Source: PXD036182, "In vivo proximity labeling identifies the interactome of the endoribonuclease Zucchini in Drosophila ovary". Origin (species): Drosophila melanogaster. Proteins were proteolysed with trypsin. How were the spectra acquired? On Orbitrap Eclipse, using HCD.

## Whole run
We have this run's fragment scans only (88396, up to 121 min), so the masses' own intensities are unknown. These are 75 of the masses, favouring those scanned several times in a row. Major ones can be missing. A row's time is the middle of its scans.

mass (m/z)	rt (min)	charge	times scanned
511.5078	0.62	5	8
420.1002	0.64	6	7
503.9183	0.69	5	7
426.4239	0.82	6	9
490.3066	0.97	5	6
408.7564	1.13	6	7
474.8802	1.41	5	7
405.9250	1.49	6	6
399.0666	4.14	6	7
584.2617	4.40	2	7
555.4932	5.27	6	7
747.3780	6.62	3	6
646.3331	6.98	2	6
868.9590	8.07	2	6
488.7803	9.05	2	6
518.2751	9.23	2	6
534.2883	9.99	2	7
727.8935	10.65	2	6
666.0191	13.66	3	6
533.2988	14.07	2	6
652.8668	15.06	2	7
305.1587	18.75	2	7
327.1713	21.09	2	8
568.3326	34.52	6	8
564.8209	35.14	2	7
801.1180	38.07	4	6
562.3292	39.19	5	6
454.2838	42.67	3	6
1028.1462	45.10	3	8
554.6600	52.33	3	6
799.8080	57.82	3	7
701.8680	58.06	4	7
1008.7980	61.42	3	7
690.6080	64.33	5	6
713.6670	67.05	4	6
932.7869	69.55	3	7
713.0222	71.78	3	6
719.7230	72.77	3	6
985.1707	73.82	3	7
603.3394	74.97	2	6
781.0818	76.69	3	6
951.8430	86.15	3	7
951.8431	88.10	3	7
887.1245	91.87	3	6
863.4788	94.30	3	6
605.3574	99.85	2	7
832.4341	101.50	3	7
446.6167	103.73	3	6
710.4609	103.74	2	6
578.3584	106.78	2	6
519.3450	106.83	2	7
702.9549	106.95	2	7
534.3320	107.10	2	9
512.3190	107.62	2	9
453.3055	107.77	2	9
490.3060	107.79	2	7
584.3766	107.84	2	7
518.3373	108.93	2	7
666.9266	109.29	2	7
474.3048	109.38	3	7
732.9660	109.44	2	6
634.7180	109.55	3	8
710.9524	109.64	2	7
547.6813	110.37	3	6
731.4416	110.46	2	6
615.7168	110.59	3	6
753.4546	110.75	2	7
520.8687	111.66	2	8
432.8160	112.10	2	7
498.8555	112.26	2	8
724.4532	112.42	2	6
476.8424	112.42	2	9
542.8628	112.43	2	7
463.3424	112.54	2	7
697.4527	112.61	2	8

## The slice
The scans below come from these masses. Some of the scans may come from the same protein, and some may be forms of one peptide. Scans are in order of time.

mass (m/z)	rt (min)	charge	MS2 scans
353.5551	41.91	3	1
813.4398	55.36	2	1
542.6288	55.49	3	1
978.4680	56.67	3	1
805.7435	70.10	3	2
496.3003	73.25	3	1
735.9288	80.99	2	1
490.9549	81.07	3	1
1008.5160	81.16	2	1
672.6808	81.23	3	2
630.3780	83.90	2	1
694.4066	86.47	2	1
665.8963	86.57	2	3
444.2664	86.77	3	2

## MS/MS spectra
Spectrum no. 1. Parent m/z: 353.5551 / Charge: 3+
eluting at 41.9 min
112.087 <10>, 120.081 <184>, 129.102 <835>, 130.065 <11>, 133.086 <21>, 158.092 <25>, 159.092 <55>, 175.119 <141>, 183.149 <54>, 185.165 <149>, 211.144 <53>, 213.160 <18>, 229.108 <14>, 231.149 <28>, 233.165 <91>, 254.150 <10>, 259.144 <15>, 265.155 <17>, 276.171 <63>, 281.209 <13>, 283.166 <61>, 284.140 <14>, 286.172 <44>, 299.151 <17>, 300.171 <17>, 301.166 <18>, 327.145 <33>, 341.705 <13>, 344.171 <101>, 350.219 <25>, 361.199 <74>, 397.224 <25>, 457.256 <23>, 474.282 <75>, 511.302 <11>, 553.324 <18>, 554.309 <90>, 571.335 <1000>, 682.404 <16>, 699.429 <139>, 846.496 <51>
Candidate: VLFKPLWR (confidence 0.99)
Peak labels: 571.335 = y4 | 120.081 = imm. F | 185.165 = a2 | 175.119 = y1 | 699.429 = y5 | 344.171 = y2-NH3 | 554.309 = y4-NH3 | 474.282 = y3 | 361.199 = y2 | 276.171 = FK internal | 159.092 = imm. W | 183.149 = PL-CO internal | 211.144 = PL internal | 846.496 = y6 | 286.172 = y4²⁺ | 397.224 = PLW internal | 350.219 = y5²⁺ | 158.092 = y1-NH3 | 457.256 = y3-NH3 | 553.324 = y4-H2O | 213.160 = b2 | 300.171 = LW internal | 682.404 = y5-NH3 | 341.705 = y5-NH3²⁺ | 112.087 = imm. R-NH3

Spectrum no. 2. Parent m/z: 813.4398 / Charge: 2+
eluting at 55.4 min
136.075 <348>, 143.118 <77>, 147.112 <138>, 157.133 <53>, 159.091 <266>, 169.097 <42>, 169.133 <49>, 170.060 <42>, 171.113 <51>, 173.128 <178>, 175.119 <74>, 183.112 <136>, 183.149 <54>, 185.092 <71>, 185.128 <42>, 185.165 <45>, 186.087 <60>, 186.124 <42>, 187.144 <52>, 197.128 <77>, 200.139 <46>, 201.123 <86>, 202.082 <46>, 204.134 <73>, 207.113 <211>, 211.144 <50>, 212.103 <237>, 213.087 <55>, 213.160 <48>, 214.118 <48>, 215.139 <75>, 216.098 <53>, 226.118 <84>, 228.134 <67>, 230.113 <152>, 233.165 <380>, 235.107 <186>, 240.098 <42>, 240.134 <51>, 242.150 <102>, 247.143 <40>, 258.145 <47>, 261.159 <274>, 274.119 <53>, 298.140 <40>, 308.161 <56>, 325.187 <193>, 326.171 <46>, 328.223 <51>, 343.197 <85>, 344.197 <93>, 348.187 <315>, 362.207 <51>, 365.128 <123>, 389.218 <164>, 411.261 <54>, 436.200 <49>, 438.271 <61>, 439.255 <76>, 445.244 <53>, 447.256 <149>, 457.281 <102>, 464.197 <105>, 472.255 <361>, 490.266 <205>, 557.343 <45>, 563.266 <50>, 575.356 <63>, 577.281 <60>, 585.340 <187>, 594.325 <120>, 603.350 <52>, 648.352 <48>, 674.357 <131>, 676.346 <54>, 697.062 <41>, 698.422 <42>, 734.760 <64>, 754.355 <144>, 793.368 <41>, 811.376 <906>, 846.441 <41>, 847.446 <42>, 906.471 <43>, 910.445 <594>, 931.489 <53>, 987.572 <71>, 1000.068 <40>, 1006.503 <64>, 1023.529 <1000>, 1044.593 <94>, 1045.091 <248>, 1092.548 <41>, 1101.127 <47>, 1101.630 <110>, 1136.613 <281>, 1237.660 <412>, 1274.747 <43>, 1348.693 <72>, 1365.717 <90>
Candidate: FLQTILVGC(cam)FVSNK (confidence 0.99)
Peak labels: 1023.529 = y9 | 811.376 = y7 | 910.445 = y8 | 1237.660 = y11 | 233.165 = a2 | 472.255 = b4-H2O | 348.187 = y3 | 1136.613 = y10 | 261.159 = b2 | 212.103 = QT-H2O internal | 490.266 = b4 | 325.187 = LQT-H2O internal | 585.340 = b5-H2O | 389.218 = b3 | 230.113 = QT internal | 447.256 = y4 | 754.355 = y6 | 147.112 = y1 | 674.357 = y12-H2O²⁺ | 365.128 = GC(cam)F internal | 594.325 = y5 | 464.197 = VGC(cam)F internal | 242.150 = LQ internal | 1365.717 = b12 | 343.197 = LQT internal | 197.128 = TI-H2O internal | 215.139 = TI internal | 1348.693 = b12-NH3 | 1006.503 = y9-NH3 | 575.356 = a5 | 187.144 = TI-CO internal | 603.350 = b5 | 328.223 = TIL internal | 213.160 = LV internal | 202.082 = SN internal | 185.165 = LV-CO internal | 698.422 = b6-H2O | 793.368 = y7-H2O | 247.143 = FV internal

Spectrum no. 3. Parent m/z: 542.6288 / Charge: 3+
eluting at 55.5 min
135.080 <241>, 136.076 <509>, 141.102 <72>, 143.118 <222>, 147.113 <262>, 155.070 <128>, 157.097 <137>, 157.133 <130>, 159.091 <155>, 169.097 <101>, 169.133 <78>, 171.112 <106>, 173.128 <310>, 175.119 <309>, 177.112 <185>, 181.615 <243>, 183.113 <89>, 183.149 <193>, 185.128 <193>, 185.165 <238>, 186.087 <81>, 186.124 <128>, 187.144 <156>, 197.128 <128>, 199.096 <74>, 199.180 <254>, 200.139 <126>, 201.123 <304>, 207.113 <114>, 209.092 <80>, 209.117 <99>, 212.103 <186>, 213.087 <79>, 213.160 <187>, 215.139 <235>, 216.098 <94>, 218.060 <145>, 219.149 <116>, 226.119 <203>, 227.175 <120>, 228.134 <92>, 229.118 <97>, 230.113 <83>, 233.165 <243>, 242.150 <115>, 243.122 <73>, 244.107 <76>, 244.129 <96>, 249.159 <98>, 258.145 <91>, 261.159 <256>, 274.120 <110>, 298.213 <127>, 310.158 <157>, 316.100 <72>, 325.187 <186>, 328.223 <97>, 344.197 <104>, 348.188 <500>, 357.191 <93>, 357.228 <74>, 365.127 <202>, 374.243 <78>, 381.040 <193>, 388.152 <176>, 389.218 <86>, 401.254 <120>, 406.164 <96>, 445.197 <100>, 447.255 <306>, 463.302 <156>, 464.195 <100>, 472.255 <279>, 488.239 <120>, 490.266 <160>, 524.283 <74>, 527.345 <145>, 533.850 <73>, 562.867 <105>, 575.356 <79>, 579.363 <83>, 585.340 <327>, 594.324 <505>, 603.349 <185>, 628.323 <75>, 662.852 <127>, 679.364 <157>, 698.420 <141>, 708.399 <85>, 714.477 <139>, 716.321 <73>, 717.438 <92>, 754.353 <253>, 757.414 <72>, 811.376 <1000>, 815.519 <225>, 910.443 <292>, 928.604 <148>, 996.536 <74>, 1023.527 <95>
The same neutral mass as scan 2, at another charge and at about the same time. The peaks in common include that scan's y1, y3, y4, y5, y6, y7, y8 and y9.
Candidate: FLQTILVGC(cam)FVSNK (confidence 0.99)
Peak labels: 811.376 = y7 | 594.324 = y5 | 348.188 = y3 | 585.340 = b5-H2O | 447.255 = y4 | 910.443 = y8 | 472.255 = b4-H2O | 147.113 = y1 | 261.159 = b2 | 754.353 = y6 | 233.165 = a2 | 365.127 = GC(cam)F internal | 603.349 = b5 | 490.266 = b4 | 698.420 = b6-H2O | 464.195 = VGC(cam)F internal | 328.223 = TIL internal | 244.129 = y2-NH3 | 1023.527 = y9 | 389.218 = b3 | 575.356 = a5

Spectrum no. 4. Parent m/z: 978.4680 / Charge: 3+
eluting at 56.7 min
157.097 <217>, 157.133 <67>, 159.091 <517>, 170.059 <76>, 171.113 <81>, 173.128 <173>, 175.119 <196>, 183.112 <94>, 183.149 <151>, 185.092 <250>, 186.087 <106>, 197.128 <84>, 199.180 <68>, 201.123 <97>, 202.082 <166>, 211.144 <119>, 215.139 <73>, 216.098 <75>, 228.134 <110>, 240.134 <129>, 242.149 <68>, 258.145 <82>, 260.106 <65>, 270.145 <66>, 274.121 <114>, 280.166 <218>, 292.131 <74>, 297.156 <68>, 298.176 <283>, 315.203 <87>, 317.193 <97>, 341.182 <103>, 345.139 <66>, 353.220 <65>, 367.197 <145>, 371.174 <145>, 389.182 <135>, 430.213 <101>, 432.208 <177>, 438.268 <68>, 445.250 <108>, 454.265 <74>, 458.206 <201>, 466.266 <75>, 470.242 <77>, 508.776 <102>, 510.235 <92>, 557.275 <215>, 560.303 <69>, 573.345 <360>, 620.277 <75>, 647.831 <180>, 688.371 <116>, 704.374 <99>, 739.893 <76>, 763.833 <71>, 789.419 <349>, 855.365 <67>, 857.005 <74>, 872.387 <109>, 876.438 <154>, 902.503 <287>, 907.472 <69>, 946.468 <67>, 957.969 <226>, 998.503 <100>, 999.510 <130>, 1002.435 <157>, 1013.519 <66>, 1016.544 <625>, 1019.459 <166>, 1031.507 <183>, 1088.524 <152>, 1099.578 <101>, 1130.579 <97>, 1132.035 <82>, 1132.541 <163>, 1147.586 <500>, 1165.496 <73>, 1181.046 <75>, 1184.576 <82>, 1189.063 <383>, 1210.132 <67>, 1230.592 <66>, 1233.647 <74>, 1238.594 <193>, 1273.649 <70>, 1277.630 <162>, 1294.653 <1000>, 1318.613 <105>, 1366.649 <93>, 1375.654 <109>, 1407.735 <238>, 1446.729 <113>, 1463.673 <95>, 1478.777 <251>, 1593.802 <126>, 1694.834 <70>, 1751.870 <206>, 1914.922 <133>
Candidate: SPLC(cam)VNSNFYGTDAIFMNLTDKQAAR (confidence 0.99)
Peak labels: 1294.653 = y11 | 1016.544 = y9 | 1147.586 = y10 | 1189.063 = y21²⁺ | 573.345 = y5 | 789.419 = y7 | 902.503 = y8 | 298.176 = b3 | 1478.777 = y13 | 185.092 = b2 | 1407.735 = y12 | 957.969 = y17²⁺ | 280.166 = b3-H2O | 157.097 = a2 | 557.275 = b5 | 1751.870 = y16 | 458.206 = b4 | 175.119 = y1 | 1238.594 = y22²⁺ | 1031.507 = y18²⁺ | 647.831 = y11²⁺ | 1019.459 = b9 | 202.082 = NS internal | 1132.541 = y20²⁺ 13C | 1277.630 = y11-NH3 | 1002.435 = b9-NH3 | 876.438 = y16²⁺ | 1088.524 = y19²⁺ | 183.149 = PL-CO internal | 371.174 = PLC(cam) internal | 1914.922 = y17 | 999.510 = y9-NH3 | 1593.802 = y14 | 211.144 = PL internal | 688.371 = y6 | 274.121 = LC(cam) internal | 228.134 = NL internal | 872.387 = b8 | 445.250 = y4 | 1318.613 = y23²⁺ | 508.776 = y9²⁺ | 430.213 = a4 | 704.374 = y12²⁺ | 317.193 = y3 | 1366.649 = y24-NH3²⁺ | 197.128 = LT-H2O internal | 1132.035 = y20²⁺ | 470.242 = PLC(cam)V internal | 739.893 = y13²⁺ | 215.139 = LT internal | 1165.496 = b10-NH3 | 1694.834 = y15 | 855.365 = b8-NH3 | 345.139 = GTDA internal | 260.106 = C(cam)V internal

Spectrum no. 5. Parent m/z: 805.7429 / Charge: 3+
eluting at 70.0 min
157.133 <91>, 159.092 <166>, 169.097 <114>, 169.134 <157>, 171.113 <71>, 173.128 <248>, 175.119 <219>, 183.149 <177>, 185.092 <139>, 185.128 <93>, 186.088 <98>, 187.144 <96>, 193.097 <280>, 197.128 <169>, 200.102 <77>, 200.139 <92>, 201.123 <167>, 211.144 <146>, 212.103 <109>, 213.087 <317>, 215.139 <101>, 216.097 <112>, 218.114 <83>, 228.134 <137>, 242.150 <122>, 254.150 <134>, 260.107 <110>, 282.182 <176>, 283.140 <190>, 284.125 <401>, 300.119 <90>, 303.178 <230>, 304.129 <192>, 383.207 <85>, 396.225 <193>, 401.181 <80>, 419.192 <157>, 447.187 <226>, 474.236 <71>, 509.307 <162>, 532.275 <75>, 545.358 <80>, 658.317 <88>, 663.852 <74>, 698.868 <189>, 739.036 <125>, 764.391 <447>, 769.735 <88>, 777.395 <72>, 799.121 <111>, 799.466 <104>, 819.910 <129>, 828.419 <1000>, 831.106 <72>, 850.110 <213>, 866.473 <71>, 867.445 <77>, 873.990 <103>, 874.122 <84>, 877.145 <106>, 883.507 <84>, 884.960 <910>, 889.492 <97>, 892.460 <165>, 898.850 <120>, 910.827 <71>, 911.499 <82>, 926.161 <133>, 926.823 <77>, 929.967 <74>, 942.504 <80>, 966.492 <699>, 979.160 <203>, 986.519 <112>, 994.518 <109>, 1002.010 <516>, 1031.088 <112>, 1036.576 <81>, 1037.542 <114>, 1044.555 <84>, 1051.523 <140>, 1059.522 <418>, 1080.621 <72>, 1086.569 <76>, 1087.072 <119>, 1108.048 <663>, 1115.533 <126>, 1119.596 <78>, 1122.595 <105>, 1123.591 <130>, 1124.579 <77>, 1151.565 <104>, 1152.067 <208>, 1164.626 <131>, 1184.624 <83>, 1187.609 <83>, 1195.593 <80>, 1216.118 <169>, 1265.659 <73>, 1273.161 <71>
Candidate: ISPDAYIQMALQLAYYRDAGR (confidence 0.99)
Peak labels: 828.419 = y14²⁺ | 884.960 = y15²⁺ | 966.492 = y16²⁺ | 1108.048 = y19²⁺ | 1002.010 = y17²⁺ | 764.391 = y13²⁺ | 1059.522 = y18²⁺ | 284.125 = PDA internal | 173.128 = a2 | 303.178 = y3 | 447.187 = PDAY internal | 175.119 = y1 | 1152.067 = y20²⁺ 13C | 698.868 = y12²⁺ | 201.123 = b2 | 819.910 = y14-NH3²⁺ | 739.036 = y19³⁺ | 1151.565 = y20²⁺ | 300.119 = SPD internal | 1195.593 = y10-NH3 | 401.181 = y4-NH3

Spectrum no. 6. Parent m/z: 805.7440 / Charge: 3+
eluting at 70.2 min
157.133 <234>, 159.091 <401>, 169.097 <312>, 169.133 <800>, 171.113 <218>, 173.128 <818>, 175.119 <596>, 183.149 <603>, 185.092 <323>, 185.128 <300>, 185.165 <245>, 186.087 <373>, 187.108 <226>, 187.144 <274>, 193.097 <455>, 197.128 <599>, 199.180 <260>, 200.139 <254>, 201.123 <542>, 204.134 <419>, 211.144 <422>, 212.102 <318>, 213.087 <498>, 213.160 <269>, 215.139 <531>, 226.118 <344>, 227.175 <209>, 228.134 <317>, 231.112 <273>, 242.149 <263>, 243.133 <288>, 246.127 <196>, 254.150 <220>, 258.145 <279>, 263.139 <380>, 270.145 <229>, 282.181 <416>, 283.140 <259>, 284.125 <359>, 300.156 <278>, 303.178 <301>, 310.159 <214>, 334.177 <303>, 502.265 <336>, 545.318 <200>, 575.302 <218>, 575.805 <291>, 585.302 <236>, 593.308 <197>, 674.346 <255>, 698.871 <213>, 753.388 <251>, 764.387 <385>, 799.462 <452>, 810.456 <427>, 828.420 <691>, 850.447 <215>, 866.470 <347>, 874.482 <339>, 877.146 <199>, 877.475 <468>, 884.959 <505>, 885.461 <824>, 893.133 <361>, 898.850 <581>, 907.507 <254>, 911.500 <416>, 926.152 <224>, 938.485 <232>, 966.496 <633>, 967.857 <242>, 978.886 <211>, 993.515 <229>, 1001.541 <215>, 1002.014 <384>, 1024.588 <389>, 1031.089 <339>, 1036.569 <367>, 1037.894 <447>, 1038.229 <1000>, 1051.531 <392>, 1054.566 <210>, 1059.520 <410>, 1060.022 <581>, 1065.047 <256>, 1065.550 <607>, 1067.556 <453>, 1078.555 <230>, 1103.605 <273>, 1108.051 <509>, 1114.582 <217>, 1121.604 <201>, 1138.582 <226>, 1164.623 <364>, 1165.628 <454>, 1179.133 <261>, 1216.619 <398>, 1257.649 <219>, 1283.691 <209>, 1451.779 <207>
The same precursor as scan 5 and at about the same time. The peaks in common include scan 5's y12²⁺, y13²⁺, y14²⁺, y15²⁺, y16²⁺, y17²⁺, y18²⁺ and y19²⁺.
Candidate: ISPDAYIQMALQLAYYRDAGR (confidence 0.99)
Peak labels: 885.461 = y15²⁺ 13C | 173.128 = a2 | 828.420 = y14²⁺ | 966.496 = y16²⁺ | 175.119 = y1 | 1060.022 = y18²⁺ 13C | 201.123 = b2 | 1108.051 = y19²⁺ | 884.959 = y15²⁺ | 1059.520 = y18²⁺ | 764.387 = y13²⁺ | 1002.014 = y17²⁺ | 303.178 = y3 | 698.871 = y12²⁺

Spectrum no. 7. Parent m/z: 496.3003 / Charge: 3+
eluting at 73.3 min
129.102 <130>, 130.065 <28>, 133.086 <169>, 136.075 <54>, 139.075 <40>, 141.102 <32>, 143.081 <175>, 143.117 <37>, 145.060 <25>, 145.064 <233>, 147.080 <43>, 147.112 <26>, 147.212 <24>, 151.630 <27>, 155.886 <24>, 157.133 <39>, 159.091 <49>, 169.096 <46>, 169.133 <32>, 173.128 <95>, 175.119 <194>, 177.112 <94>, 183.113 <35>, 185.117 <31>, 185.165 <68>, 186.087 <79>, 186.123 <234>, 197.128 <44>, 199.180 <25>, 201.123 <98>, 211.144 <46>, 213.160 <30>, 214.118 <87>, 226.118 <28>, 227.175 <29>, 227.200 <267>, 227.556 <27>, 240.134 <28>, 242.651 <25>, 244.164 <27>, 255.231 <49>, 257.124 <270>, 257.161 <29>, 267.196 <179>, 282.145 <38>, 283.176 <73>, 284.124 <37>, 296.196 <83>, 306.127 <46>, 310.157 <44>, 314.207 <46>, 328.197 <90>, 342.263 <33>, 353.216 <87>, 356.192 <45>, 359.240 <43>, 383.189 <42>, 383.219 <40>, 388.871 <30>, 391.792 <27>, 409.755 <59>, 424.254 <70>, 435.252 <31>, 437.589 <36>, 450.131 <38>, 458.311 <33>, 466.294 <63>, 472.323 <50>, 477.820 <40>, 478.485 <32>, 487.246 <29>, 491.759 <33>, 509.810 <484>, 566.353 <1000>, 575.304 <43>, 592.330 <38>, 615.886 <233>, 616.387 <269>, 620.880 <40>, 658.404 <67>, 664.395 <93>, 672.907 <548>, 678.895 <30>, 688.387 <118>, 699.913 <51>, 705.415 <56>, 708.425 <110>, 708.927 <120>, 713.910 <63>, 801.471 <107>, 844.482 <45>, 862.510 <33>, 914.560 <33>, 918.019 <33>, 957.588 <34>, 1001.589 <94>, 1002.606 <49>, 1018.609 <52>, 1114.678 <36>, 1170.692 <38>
Candidate: AANVISLLLNFRR (confidence 0.99)
Peak labels: 566.353 = y9²⁺ | 672.907 = y11²⁺ | 509.810 = y8²⁺ | 257.124 = b3 | 616.387 = y10²⁺ 13C | 186.123 = NV-CO internal | 615.886 = y10²⁺ | 175.119 = y1 | 143.081 = b2 | 708.927 = y12²⁺ 13C | 688.387 = y5-NH3 | 708.425 = y12²⁺ | 801.471 = y6-NH3 | 201.123 = IS internal | 173.128 = IS-CO internal | 1001.589 = y8-NH3 | 664.395 = y11-NH3²⁺ | 328.197 = a4 | 214.118 = NV internal | 296.196 = ISL-H2O internal | 186.087 = AN internal | 185.165 = VI-CO internal | 466.294 = y7²⁺ | 409.755 = y6²⁺ | 705.415 = y5 | 1018.609 = y8 | 699.913 = y12-NH3²⁺ | 314.207 = ISL internal | 356.192 = b4 | 575.304 = y4-NH3 | 592.330 = y4 | 1114.678 = y9-NH3 | 183.113 = IS-H2O internal | 914.560 = y7-NH3 | 213.160 = VI internal | 227.175 = LL internal | 199.180 = LL-CO internal

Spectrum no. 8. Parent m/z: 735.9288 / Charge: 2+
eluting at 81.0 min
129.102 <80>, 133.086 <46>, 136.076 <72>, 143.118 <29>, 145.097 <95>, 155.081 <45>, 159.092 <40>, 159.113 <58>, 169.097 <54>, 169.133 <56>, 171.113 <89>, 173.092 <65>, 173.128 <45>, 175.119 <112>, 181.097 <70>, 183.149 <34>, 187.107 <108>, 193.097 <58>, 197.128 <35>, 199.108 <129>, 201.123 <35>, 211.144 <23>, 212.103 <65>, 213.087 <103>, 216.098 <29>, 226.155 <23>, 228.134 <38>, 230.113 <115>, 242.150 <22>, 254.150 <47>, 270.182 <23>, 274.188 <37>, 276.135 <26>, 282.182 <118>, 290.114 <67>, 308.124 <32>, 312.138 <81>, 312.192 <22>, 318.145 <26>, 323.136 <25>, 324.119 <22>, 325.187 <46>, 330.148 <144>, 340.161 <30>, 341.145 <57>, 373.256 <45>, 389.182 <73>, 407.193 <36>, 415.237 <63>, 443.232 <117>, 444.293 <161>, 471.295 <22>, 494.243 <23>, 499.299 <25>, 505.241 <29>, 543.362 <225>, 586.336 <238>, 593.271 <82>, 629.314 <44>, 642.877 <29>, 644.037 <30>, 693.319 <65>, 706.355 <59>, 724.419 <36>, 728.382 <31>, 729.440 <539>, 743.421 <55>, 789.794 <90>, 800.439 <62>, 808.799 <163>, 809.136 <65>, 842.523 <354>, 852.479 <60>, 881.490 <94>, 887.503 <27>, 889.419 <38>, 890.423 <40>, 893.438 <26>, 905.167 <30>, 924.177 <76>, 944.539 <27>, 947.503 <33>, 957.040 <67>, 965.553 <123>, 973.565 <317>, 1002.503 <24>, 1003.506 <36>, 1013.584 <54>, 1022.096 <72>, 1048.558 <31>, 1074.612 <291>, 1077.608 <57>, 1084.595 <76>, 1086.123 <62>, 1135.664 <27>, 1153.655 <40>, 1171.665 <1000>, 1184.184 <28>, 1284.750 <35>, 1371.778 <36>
Candidate: VSLPTMLWVAVVR (confidence 0.99)
Peak labels: 1171.665 = y10 | 729.440 = y6 | 842.523 = y7 | 973.565 = y8 | 1074.612 = y9 | 586.336 = y10²⁺ | 543.362 = y5 | 444.293 = y4 | 330.148 = PTM internal | 199.108 = PT internal | 282.182 = b3-H2O | 443.232 = LPTM internal | 175.119 = y1 | 187.107 = b2 | 171.113 = VA internal | 312.138 = PTM-H2O internal | 181.097 = PT-H2O internal | 159.113 = a2 | 169.097 = b2-H2O | 373.256 = y3 | 173.128 = SL-CO internal | 629.314 = PTMLW internal | 1153.655 = y10-H2O | 159.092 = imm. W | 274.188 = y2 | 1371.778 = y12 | 1284.750 = y11 | 201.123 = SL internal | 183.149 = LP-CO internal | 728.382 = PTMLWV internal | 642.877 = y11²⁺ | 143.118 = VA-CO internal | 270.182 = VAV internal | 211.144 = LP internal | 312.192 = LPT internal

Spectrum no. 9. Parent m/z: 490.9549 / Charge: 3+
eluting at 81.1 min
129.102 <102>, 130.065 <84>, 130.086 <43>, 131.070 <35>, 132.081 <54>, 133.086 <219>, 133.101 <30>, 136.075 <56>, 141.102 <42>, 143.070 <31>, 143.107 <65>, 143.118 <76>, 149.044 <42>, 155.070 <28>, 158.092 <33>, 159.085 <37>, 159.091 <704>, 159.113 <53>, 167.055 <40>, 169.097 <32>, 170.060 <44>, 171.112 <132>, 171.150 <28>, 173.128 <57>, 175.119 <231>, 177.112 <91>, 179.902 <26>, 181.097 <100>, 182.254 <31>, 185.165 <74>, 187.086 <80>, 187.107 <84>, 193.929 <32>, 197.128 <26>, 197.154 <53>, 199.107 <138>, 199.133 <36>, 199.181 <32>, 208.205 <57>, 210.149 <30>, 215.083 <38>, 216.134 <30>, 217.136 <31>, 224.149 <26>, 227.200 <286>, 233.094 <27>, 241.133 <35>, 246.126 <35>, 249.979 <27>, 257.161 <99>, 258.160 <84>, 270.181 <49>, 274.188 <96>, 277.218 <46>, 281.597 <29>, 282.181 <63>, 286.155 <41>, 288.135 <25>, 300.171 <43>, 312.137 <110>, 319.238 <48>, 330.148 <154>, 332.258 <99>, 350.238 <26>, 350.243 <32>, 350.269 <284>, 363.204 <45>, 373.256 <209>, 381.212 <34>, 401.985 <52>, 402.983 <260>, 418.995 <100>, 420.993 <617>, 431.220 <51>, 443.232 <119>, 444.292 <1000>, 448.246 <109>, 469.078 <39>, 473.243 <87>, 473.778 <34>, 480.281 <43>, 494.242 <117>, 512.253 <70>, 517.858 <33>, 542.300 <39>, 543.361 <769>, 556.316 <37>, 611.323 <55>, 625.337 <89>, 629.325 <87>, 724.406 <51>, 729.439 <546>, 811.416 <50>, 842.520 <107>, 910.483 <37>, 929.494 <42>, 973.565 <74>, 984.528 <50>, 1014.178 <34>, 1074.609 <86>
Same neutral mass as scan 8, at another charge and at about the same time. Recurring here: that scan's y2, y3, y4, y5, y6, y7, y8 and y9.
Candidate: VSLPTMLWVAVVR (confidence 0.99)
Peak labels: 444.292 = y4 | 543.361 = y5 | 159.091 = imm. W | 729.439 = y6 | 175.119 = y1 | 373.256 = y3 | 330.148 = PTM internal | 199.107 = PT internal | 171.112 = VA internal | 443.232 = LPTM internal | 312.137 = PTM-H2O internal | 842.520 = y7 | 181.097 = PT-H2O internal | 257.161 = y2-NH3 | 274.188 = y2 | 1074.609 = y9 | 258.160 = WV-CO internal | 187.107 = b2 | 143.118 = VA-CO internal | 973.565 = y8 | 282.181 = b3-H2O | 611.323 = b6-H2O | 159.113 = a2 | 724.406 = b7-H2O | 270.181 = VAV internal | 480.281 = b5-H2O | 300.171 = LW internal | 286.155 = WV internal | 215.083 = TM-H2O internal | 910.483 = b8-H2O | 158.092 = y1-NH3 | 169.097 = b2-H2O | 233.094 = TM internal

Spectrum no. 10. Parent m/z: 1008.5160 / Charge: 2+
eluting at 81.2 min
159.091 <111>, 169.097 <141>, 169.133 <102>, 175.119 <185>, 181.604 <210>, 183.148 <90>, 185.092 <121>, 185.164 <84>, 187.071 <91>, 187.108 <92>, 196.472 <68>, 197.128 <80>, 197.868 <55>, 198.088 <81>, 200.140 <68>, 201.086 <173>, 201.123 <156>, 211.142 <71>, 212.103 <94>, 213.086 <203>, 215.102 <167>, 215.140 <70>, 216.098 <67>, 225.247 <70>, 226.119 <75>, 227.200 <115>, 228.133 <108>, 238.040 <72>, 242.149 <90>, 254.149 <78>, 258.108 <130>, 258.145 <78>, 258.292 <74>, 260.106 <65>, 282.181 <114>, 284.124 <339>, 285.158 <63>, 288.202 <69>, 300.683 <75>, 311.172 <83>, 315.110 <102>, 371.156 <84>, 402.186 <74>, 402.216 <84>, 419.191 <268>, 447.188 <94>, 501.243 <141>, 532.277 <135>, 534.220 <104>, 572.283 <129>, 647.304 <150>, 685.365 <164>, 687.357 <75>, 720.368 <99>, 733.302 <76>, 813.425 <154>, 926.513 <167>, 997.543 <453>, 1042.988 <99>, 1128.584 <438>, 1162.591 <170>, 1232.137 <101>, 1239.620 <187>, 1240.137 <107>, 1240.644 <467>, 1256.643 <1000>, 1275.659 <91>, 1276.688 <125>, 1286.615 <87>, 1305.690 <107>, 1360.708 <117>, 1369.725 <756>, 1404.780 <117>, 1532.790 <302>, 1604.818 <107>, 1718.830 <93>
Candidate: ISPDAYIQMALQLAYYR (confidence 0.99)
Peak labels: 1256.643 = y10 | 1369.725 = y11 | 997.543 = y8 | 1128.584 = y9 | 284.124 = PDA internal | 1532.790 = y12 | 1239.620 = y10-NH3 | 175.119 = y1 | 926.513 = y7 | 685.365 = y5 | 201.123 = b2 | 813.425 = y6 | 647.304 = b6 | 501.243 = y3 | 572.283 = y4 | 447.188 = PDAY internal | 371.156 = SPDA internal

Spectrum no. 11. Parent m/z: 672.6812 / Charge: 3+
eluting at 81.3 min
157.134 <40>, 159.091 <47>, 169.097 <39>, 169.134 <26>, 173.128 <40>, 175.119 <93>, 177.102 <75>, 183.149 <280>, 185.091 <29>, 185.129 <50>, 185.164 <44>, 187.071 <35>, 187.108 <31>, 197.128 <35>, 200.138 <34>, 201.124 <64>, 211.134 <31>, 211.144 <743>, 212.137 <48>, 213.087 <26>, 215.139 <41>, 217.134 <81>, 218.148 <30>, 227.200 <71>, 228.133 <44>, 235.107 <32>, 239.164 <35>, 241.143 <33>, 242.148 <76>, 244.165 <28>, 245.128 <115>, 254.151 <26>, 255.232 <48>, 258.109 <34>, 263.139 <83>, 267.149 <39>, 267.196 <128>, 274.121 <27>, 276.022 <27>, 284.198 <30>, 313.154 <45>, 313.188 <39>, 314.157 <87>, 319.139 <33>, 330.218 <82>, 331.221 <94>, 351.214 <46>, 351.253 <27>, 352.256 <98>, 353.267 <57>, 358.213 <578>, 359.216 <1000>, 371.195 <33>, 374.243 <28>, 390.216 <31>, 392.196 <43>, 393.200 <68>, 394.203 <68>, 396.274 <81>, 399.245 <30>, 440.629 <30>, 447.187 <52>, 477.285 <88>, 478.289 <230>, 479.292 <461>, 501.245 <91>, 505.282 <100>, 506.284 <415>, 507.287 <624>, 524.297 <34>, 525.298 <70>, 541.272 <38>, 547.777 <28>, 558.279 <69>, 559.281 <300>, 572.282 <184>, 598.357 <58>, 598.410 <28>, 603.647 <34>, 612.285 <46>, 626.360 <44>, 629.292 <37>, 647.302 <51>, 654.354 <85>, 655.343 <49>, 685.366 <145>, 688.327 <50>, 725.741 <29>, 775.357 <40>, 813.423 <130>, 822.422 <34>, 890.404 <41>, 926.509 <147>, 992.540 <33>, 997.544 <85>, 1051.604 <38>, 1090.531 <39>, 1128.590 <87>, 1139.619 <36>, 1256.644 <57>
Same neutral mass as scan 10, in a different charge state and at about the same time. Shared peaks include that scan's y3, y4, y5, y6, y7, y8, y9 and y10.
Candidate: ISPDAYIQMALQLAYYR (confidence 0.90)
Peak labels: 572.282 = y4 | 926.509 = y7 | 685.366 = y5 | 813.423 = y6 | 175.119 = y1 | 501.245 = y3 | 1128.590 = y9 | 997.544 = y8 | 201.124 = b2 | 1256.644 = y10 | 647.302 = b6 | 173.128 = a2 | 1090.531 = b10 | 629.292 = b6-H2O

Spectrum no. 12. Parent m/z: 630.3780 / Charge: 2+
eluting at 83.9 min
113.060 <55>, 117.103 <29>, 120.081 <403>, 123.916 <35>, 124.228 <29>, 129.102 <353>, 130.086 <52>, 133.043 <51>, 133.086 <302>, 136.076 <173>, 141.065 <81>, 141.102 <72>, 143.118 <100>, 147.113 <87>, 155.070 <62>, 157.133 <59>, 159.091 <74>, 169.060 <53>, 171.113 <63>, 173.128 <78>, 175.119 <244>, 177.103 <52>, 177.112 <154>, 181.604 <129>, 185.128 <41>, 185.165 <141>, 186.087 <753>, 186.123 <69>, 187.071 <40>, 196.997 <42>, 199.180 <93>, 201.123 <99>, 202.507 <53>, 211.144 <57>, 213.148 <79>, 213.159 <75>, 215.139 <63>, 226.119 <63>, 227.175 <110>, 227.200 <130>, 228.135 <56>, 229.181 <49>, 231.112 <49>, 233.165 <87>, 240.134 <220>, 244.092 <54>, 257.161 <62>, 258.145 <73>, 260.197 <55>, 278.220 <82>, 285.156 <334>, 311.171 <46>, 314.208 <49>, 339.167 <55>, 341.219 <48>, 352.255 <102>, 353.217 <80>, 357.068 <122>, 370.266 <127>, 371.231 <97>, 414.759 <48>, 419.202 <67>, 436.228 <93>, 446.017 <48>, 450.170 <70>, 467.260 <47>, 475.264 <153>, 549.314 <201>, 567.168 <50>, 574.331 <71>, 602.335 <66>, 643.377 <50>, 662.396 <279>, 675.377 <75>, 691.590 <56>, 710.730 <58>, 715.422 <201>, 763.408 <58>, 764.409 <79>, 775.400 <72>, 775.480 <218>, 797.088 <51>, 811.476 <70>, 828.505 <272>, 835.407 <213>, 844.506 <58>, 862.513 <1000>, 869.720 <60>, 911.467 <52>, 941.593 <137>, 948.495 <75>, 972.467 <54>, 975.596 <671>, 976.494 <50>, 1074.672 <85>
Candidate: ANVISLLLNFR (confidence 0.99)
Peak labels: 862.513 = y7 | 186.087 = b2 | 975.596 = y8 | 120.081 = imm. F | 285.156 = b3 | 662.396 = y5 | 175.119 = y1 | 775.480 = y6 | 549.314 = y4 | 436.228 = y3 | 1074.672 = y9 | 419.202 = y3-NH3 | 257.161 = a3 | 844.506 = y7-H2O | 169.060 = b2-NH3 | 314.208 = ISL internal | 341.219 = LLN internal | 467.260 = b5-H2O

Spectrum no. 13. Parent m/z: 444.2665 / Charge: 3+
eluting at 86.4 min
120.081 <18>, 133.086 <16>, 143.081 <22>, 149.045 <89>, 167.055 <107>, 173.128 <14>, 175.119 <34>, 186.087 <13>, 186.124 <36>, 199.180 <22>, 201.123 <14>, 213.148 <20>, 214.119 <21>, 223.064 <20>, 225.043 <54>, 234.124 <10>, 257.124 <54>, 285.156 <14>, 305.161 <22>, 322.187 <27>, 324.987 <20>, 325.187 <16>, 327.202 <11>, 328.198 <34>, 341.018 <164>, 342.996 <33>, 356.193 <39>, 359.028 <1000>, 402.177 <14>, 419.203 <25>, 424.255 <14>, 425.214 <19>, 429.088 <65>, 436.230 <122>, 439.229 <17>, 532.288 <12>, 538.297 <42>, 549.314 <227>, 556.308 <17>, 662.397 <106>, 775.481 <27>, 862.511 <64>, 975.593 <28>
Compared with scan 12, the neutral mass is about 71.04 Da heavier. Recurring here: scan 12's y1, y3, y4, y5, y6, y7 and y8. Moved by the same mass: that scan's b2 to 257.124 (b3 here), b3 to 356.193 (b4 here).
Candidate: AANVISLLLNFR (confidence 0.99)
Peak labels: 549.314 = y4 | 436.230 = y3 | 662.397 = y5 | 862.511 = y7 | 257.124 = b3 | 538.297 = b6-H2O | 356.193 = b4 | 328.198 = a4 | 175.119 = y1 | 975.593 = y8 | 322.187 = y2 | 775.481 = y6 | 419.203 = y3-NH3 | 143.081 = b2 | 305.161 = y2-NH3 | 120.081 = imm. F | 556.308 = b6 | 285.156 = ANV internal | 532.288 = y4-NH3 | 327.202 = NVI internal

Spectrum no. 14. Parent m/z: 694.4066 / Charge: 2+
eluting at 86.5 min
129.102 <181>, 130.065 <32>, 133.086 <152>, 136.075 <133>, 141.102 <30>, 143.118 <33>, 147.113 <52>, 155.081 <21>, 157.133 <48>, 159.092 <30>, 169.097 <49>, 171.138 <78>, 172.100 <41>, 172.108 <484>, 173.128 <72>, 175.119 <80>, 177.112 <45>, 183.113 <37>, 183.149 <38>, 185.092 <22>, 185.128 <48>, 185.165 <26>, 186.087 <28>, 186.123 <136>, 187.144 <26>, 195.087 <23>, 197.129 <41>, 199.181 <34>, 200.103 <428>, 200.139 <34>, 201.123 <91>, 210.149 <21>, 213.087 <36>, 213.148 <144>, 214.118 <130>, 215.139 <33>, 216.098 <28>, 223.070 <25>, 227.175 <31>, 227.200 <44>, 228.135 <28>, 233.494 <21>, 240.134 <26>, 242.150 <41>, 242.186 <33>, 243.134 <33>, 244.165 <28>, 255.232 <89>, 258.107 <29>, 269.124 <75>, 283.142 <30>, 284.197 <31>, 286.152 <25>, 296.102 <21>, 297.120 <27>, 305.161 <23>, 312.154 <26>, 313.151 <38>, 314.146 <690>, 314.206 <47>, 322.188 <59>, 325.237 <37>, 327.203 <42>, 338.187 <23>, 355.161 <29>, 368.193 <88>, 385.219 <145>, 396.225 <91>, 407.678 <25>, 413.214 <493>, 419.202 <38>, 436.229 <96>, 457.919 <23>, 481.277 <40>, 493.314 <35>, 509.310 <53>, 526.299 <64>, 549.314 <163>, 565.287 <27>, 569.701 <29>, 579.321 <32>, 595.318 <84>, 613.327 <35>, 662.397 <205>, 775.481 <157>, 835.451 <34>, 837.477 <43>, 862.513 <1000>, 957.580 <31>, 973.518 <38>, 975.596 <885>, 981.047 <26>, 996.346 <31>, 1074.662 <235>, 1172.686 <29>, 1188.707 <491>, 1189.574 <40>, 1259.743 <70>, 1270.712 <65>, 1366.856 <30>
Relative to scan 13, the neutral mass is about 57.02 Da heavier. The peaks in common include that scan's y1, y2, y3, y4, y5, y6, y7 and y8. Moved by the same mass: scan 13's b2 to 200.103, b3 to 314.146, b4 to 413.214, b6 to 613.327.
Candidate: (cam)-AANVISLLLNFR (confidence 0.90)
Peak labels: 862.513 = y7 | 975.596 = y8 | 314.146 = b3 | 413.214 = b4 | 1188.707 = y10 | 172.108 = a2 | 200.103 = b2 | 1074.662 = y9 | 662.397 = y5 | 549.314 = y4 | 775.481 = y6 | 385.219 = a4 | 186.123 = NV-CO internal | 214.118 = NV internal | 436.229 = y3 | 201.123 = IS internal | 595.318 = b6-H2O | 175.119 = y1 | 173.128 = IS-CO internal | 1259.743 = y11 | 526.299 = b5 | 322.188 = y2 | 314.206 = ISL internal | 327.203 = NVI internal | 419.202 = y3-NH3 | 183.113 = IS-H2O internal | 613.327 = b6 | 199.181 = LL-CO internal | 200.139 = LN-CO internal | 957.580 = y8-H2O | 227.175 = LL internal | 228.135 = LN internal | 186.087 = AN internal | 297.120 = b3-NH3 | 286.152 = a3 | 305.161 = y2-NH3

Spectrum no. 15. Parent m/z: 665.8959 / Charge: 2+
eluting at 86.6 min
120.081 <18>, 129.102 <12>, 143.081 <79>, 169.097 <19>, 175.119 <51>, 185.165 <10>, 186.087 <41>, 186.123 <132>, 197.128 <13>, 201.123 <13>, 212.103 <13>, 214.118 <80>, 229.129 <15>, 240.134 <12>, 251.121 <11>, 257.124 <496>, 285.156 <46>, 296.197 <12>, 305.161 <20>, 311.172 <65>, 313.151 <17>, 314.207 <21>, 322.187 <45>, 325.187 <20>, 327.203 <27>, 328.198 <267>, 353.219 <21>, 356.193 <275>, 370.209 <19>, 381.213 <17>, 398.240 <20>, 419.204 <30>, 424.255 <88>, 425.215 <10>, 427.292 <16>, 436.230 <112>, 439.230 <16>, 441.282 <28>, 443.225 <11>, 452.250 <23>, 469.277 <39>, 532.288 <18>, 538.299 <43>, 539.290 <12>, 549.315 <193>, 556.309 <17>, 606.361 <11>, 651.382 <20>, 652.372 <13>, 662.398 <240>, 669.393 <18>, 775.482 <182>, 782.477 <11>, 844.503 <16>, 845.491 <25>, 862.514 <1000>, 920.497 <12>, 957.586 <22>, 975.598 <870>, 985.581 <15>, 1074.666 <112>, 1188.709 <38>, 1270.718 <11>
The same neutral mass as scan 13, at another charge and at about the same time. Recurring here: scan 13's y1, y2, y3, y4, y5, y6, y7 and y8.
Candidate: AANVISLLLNFR (confidence 0.99)
Peak labels: 862.514 = y7 | 975.598 = y8 | 257.124 = b3 | 356.193 = b4 | 328.198 = a4 | 662.398 = y5 | 549.315 = y4 | 775.482 = y6 | 186.123 = NV-CO internal | 1074.666 = y9 | 436.230 = y3 | 214.118 = NV internal | 143.081 = b2 | 175.119 = y1 | 285.156 = ANV internal | 322.187 = y2 | 538.299 = b6-H2O | 186.087 = AN internal | 469.277 = b5 | 1188.709 = y10 | 419.204 = y3-NH3 | 441.282 = a5 | 327.203 = NVI internal | 845.491 = y7-NH3 | 452.250 = b5-NH3 | 957.586 = y8-H2O | 314.207 = ISL internal | 651.382 = b7-H2O | 305.161 = y2-NH3 | 398.240 = ANVI internal | 120.081 = imm. F | 532.288 = y4-NH3 | 669.393 = b7 | 556.309 = b6 | 844.503 = y7-H2O | 427.292 = ISLL internal | 229.129 = a3 | 201.123 = IS internal | 652.372 = b7-NH3 | 296.197 = ISL-H2O internal | 782.477 = b8

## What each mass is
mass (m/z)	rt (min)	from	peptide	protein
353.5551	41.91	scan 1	VLFKPLWR	Grip91
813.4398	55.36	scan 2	FLQTILVGC(cam)FVSNK	Grip91
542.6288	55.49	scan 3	FLQTILVGC(cam)FVSNK	Grip91
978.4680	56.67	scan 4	SPLC(cam)VNSNFYGTDAIFMNLTDKQAAR	whd
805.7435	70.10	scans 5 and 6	ISPDAYIQMALQLAYYRDAGR	whd
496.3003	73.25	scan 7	AANVISLLLNFRR	whd
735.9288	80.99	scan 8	VSLPTMLWVAVVR	whd
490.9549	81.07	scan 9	VSLPTMLWVAVVR	whd
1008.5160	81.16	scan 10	ISPDAYIQMALQLAYYR	whd
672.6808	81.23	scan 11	ISPDAYIQMALQLAYYR	whd
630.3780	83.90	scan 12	ANVISLLLNFR	whd
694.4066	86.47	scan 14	(cam)-AANVISLLLNFR	whd
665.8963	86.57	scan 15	AANVISLLLNFR	whd
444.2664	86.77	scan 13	AANVISLLLNFR	whd

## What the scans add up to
- Scans 1, 2 and 3: 2 peptides of Gamma-tubulin complex component 3 (Grip91, Q9XYP8). These scans cover residues 655-662 and 749-762 of its 917 residues.
- Scans 4, 5, 6, 7, 8, 9, 10, 11, 12, 13, 14 and 15: 7 peptides of carnitine O-palmitoyltransferase (whd, Q9V3K9). These scans cover residues 142-154, 246-284 and 561-581 of its 782 residues.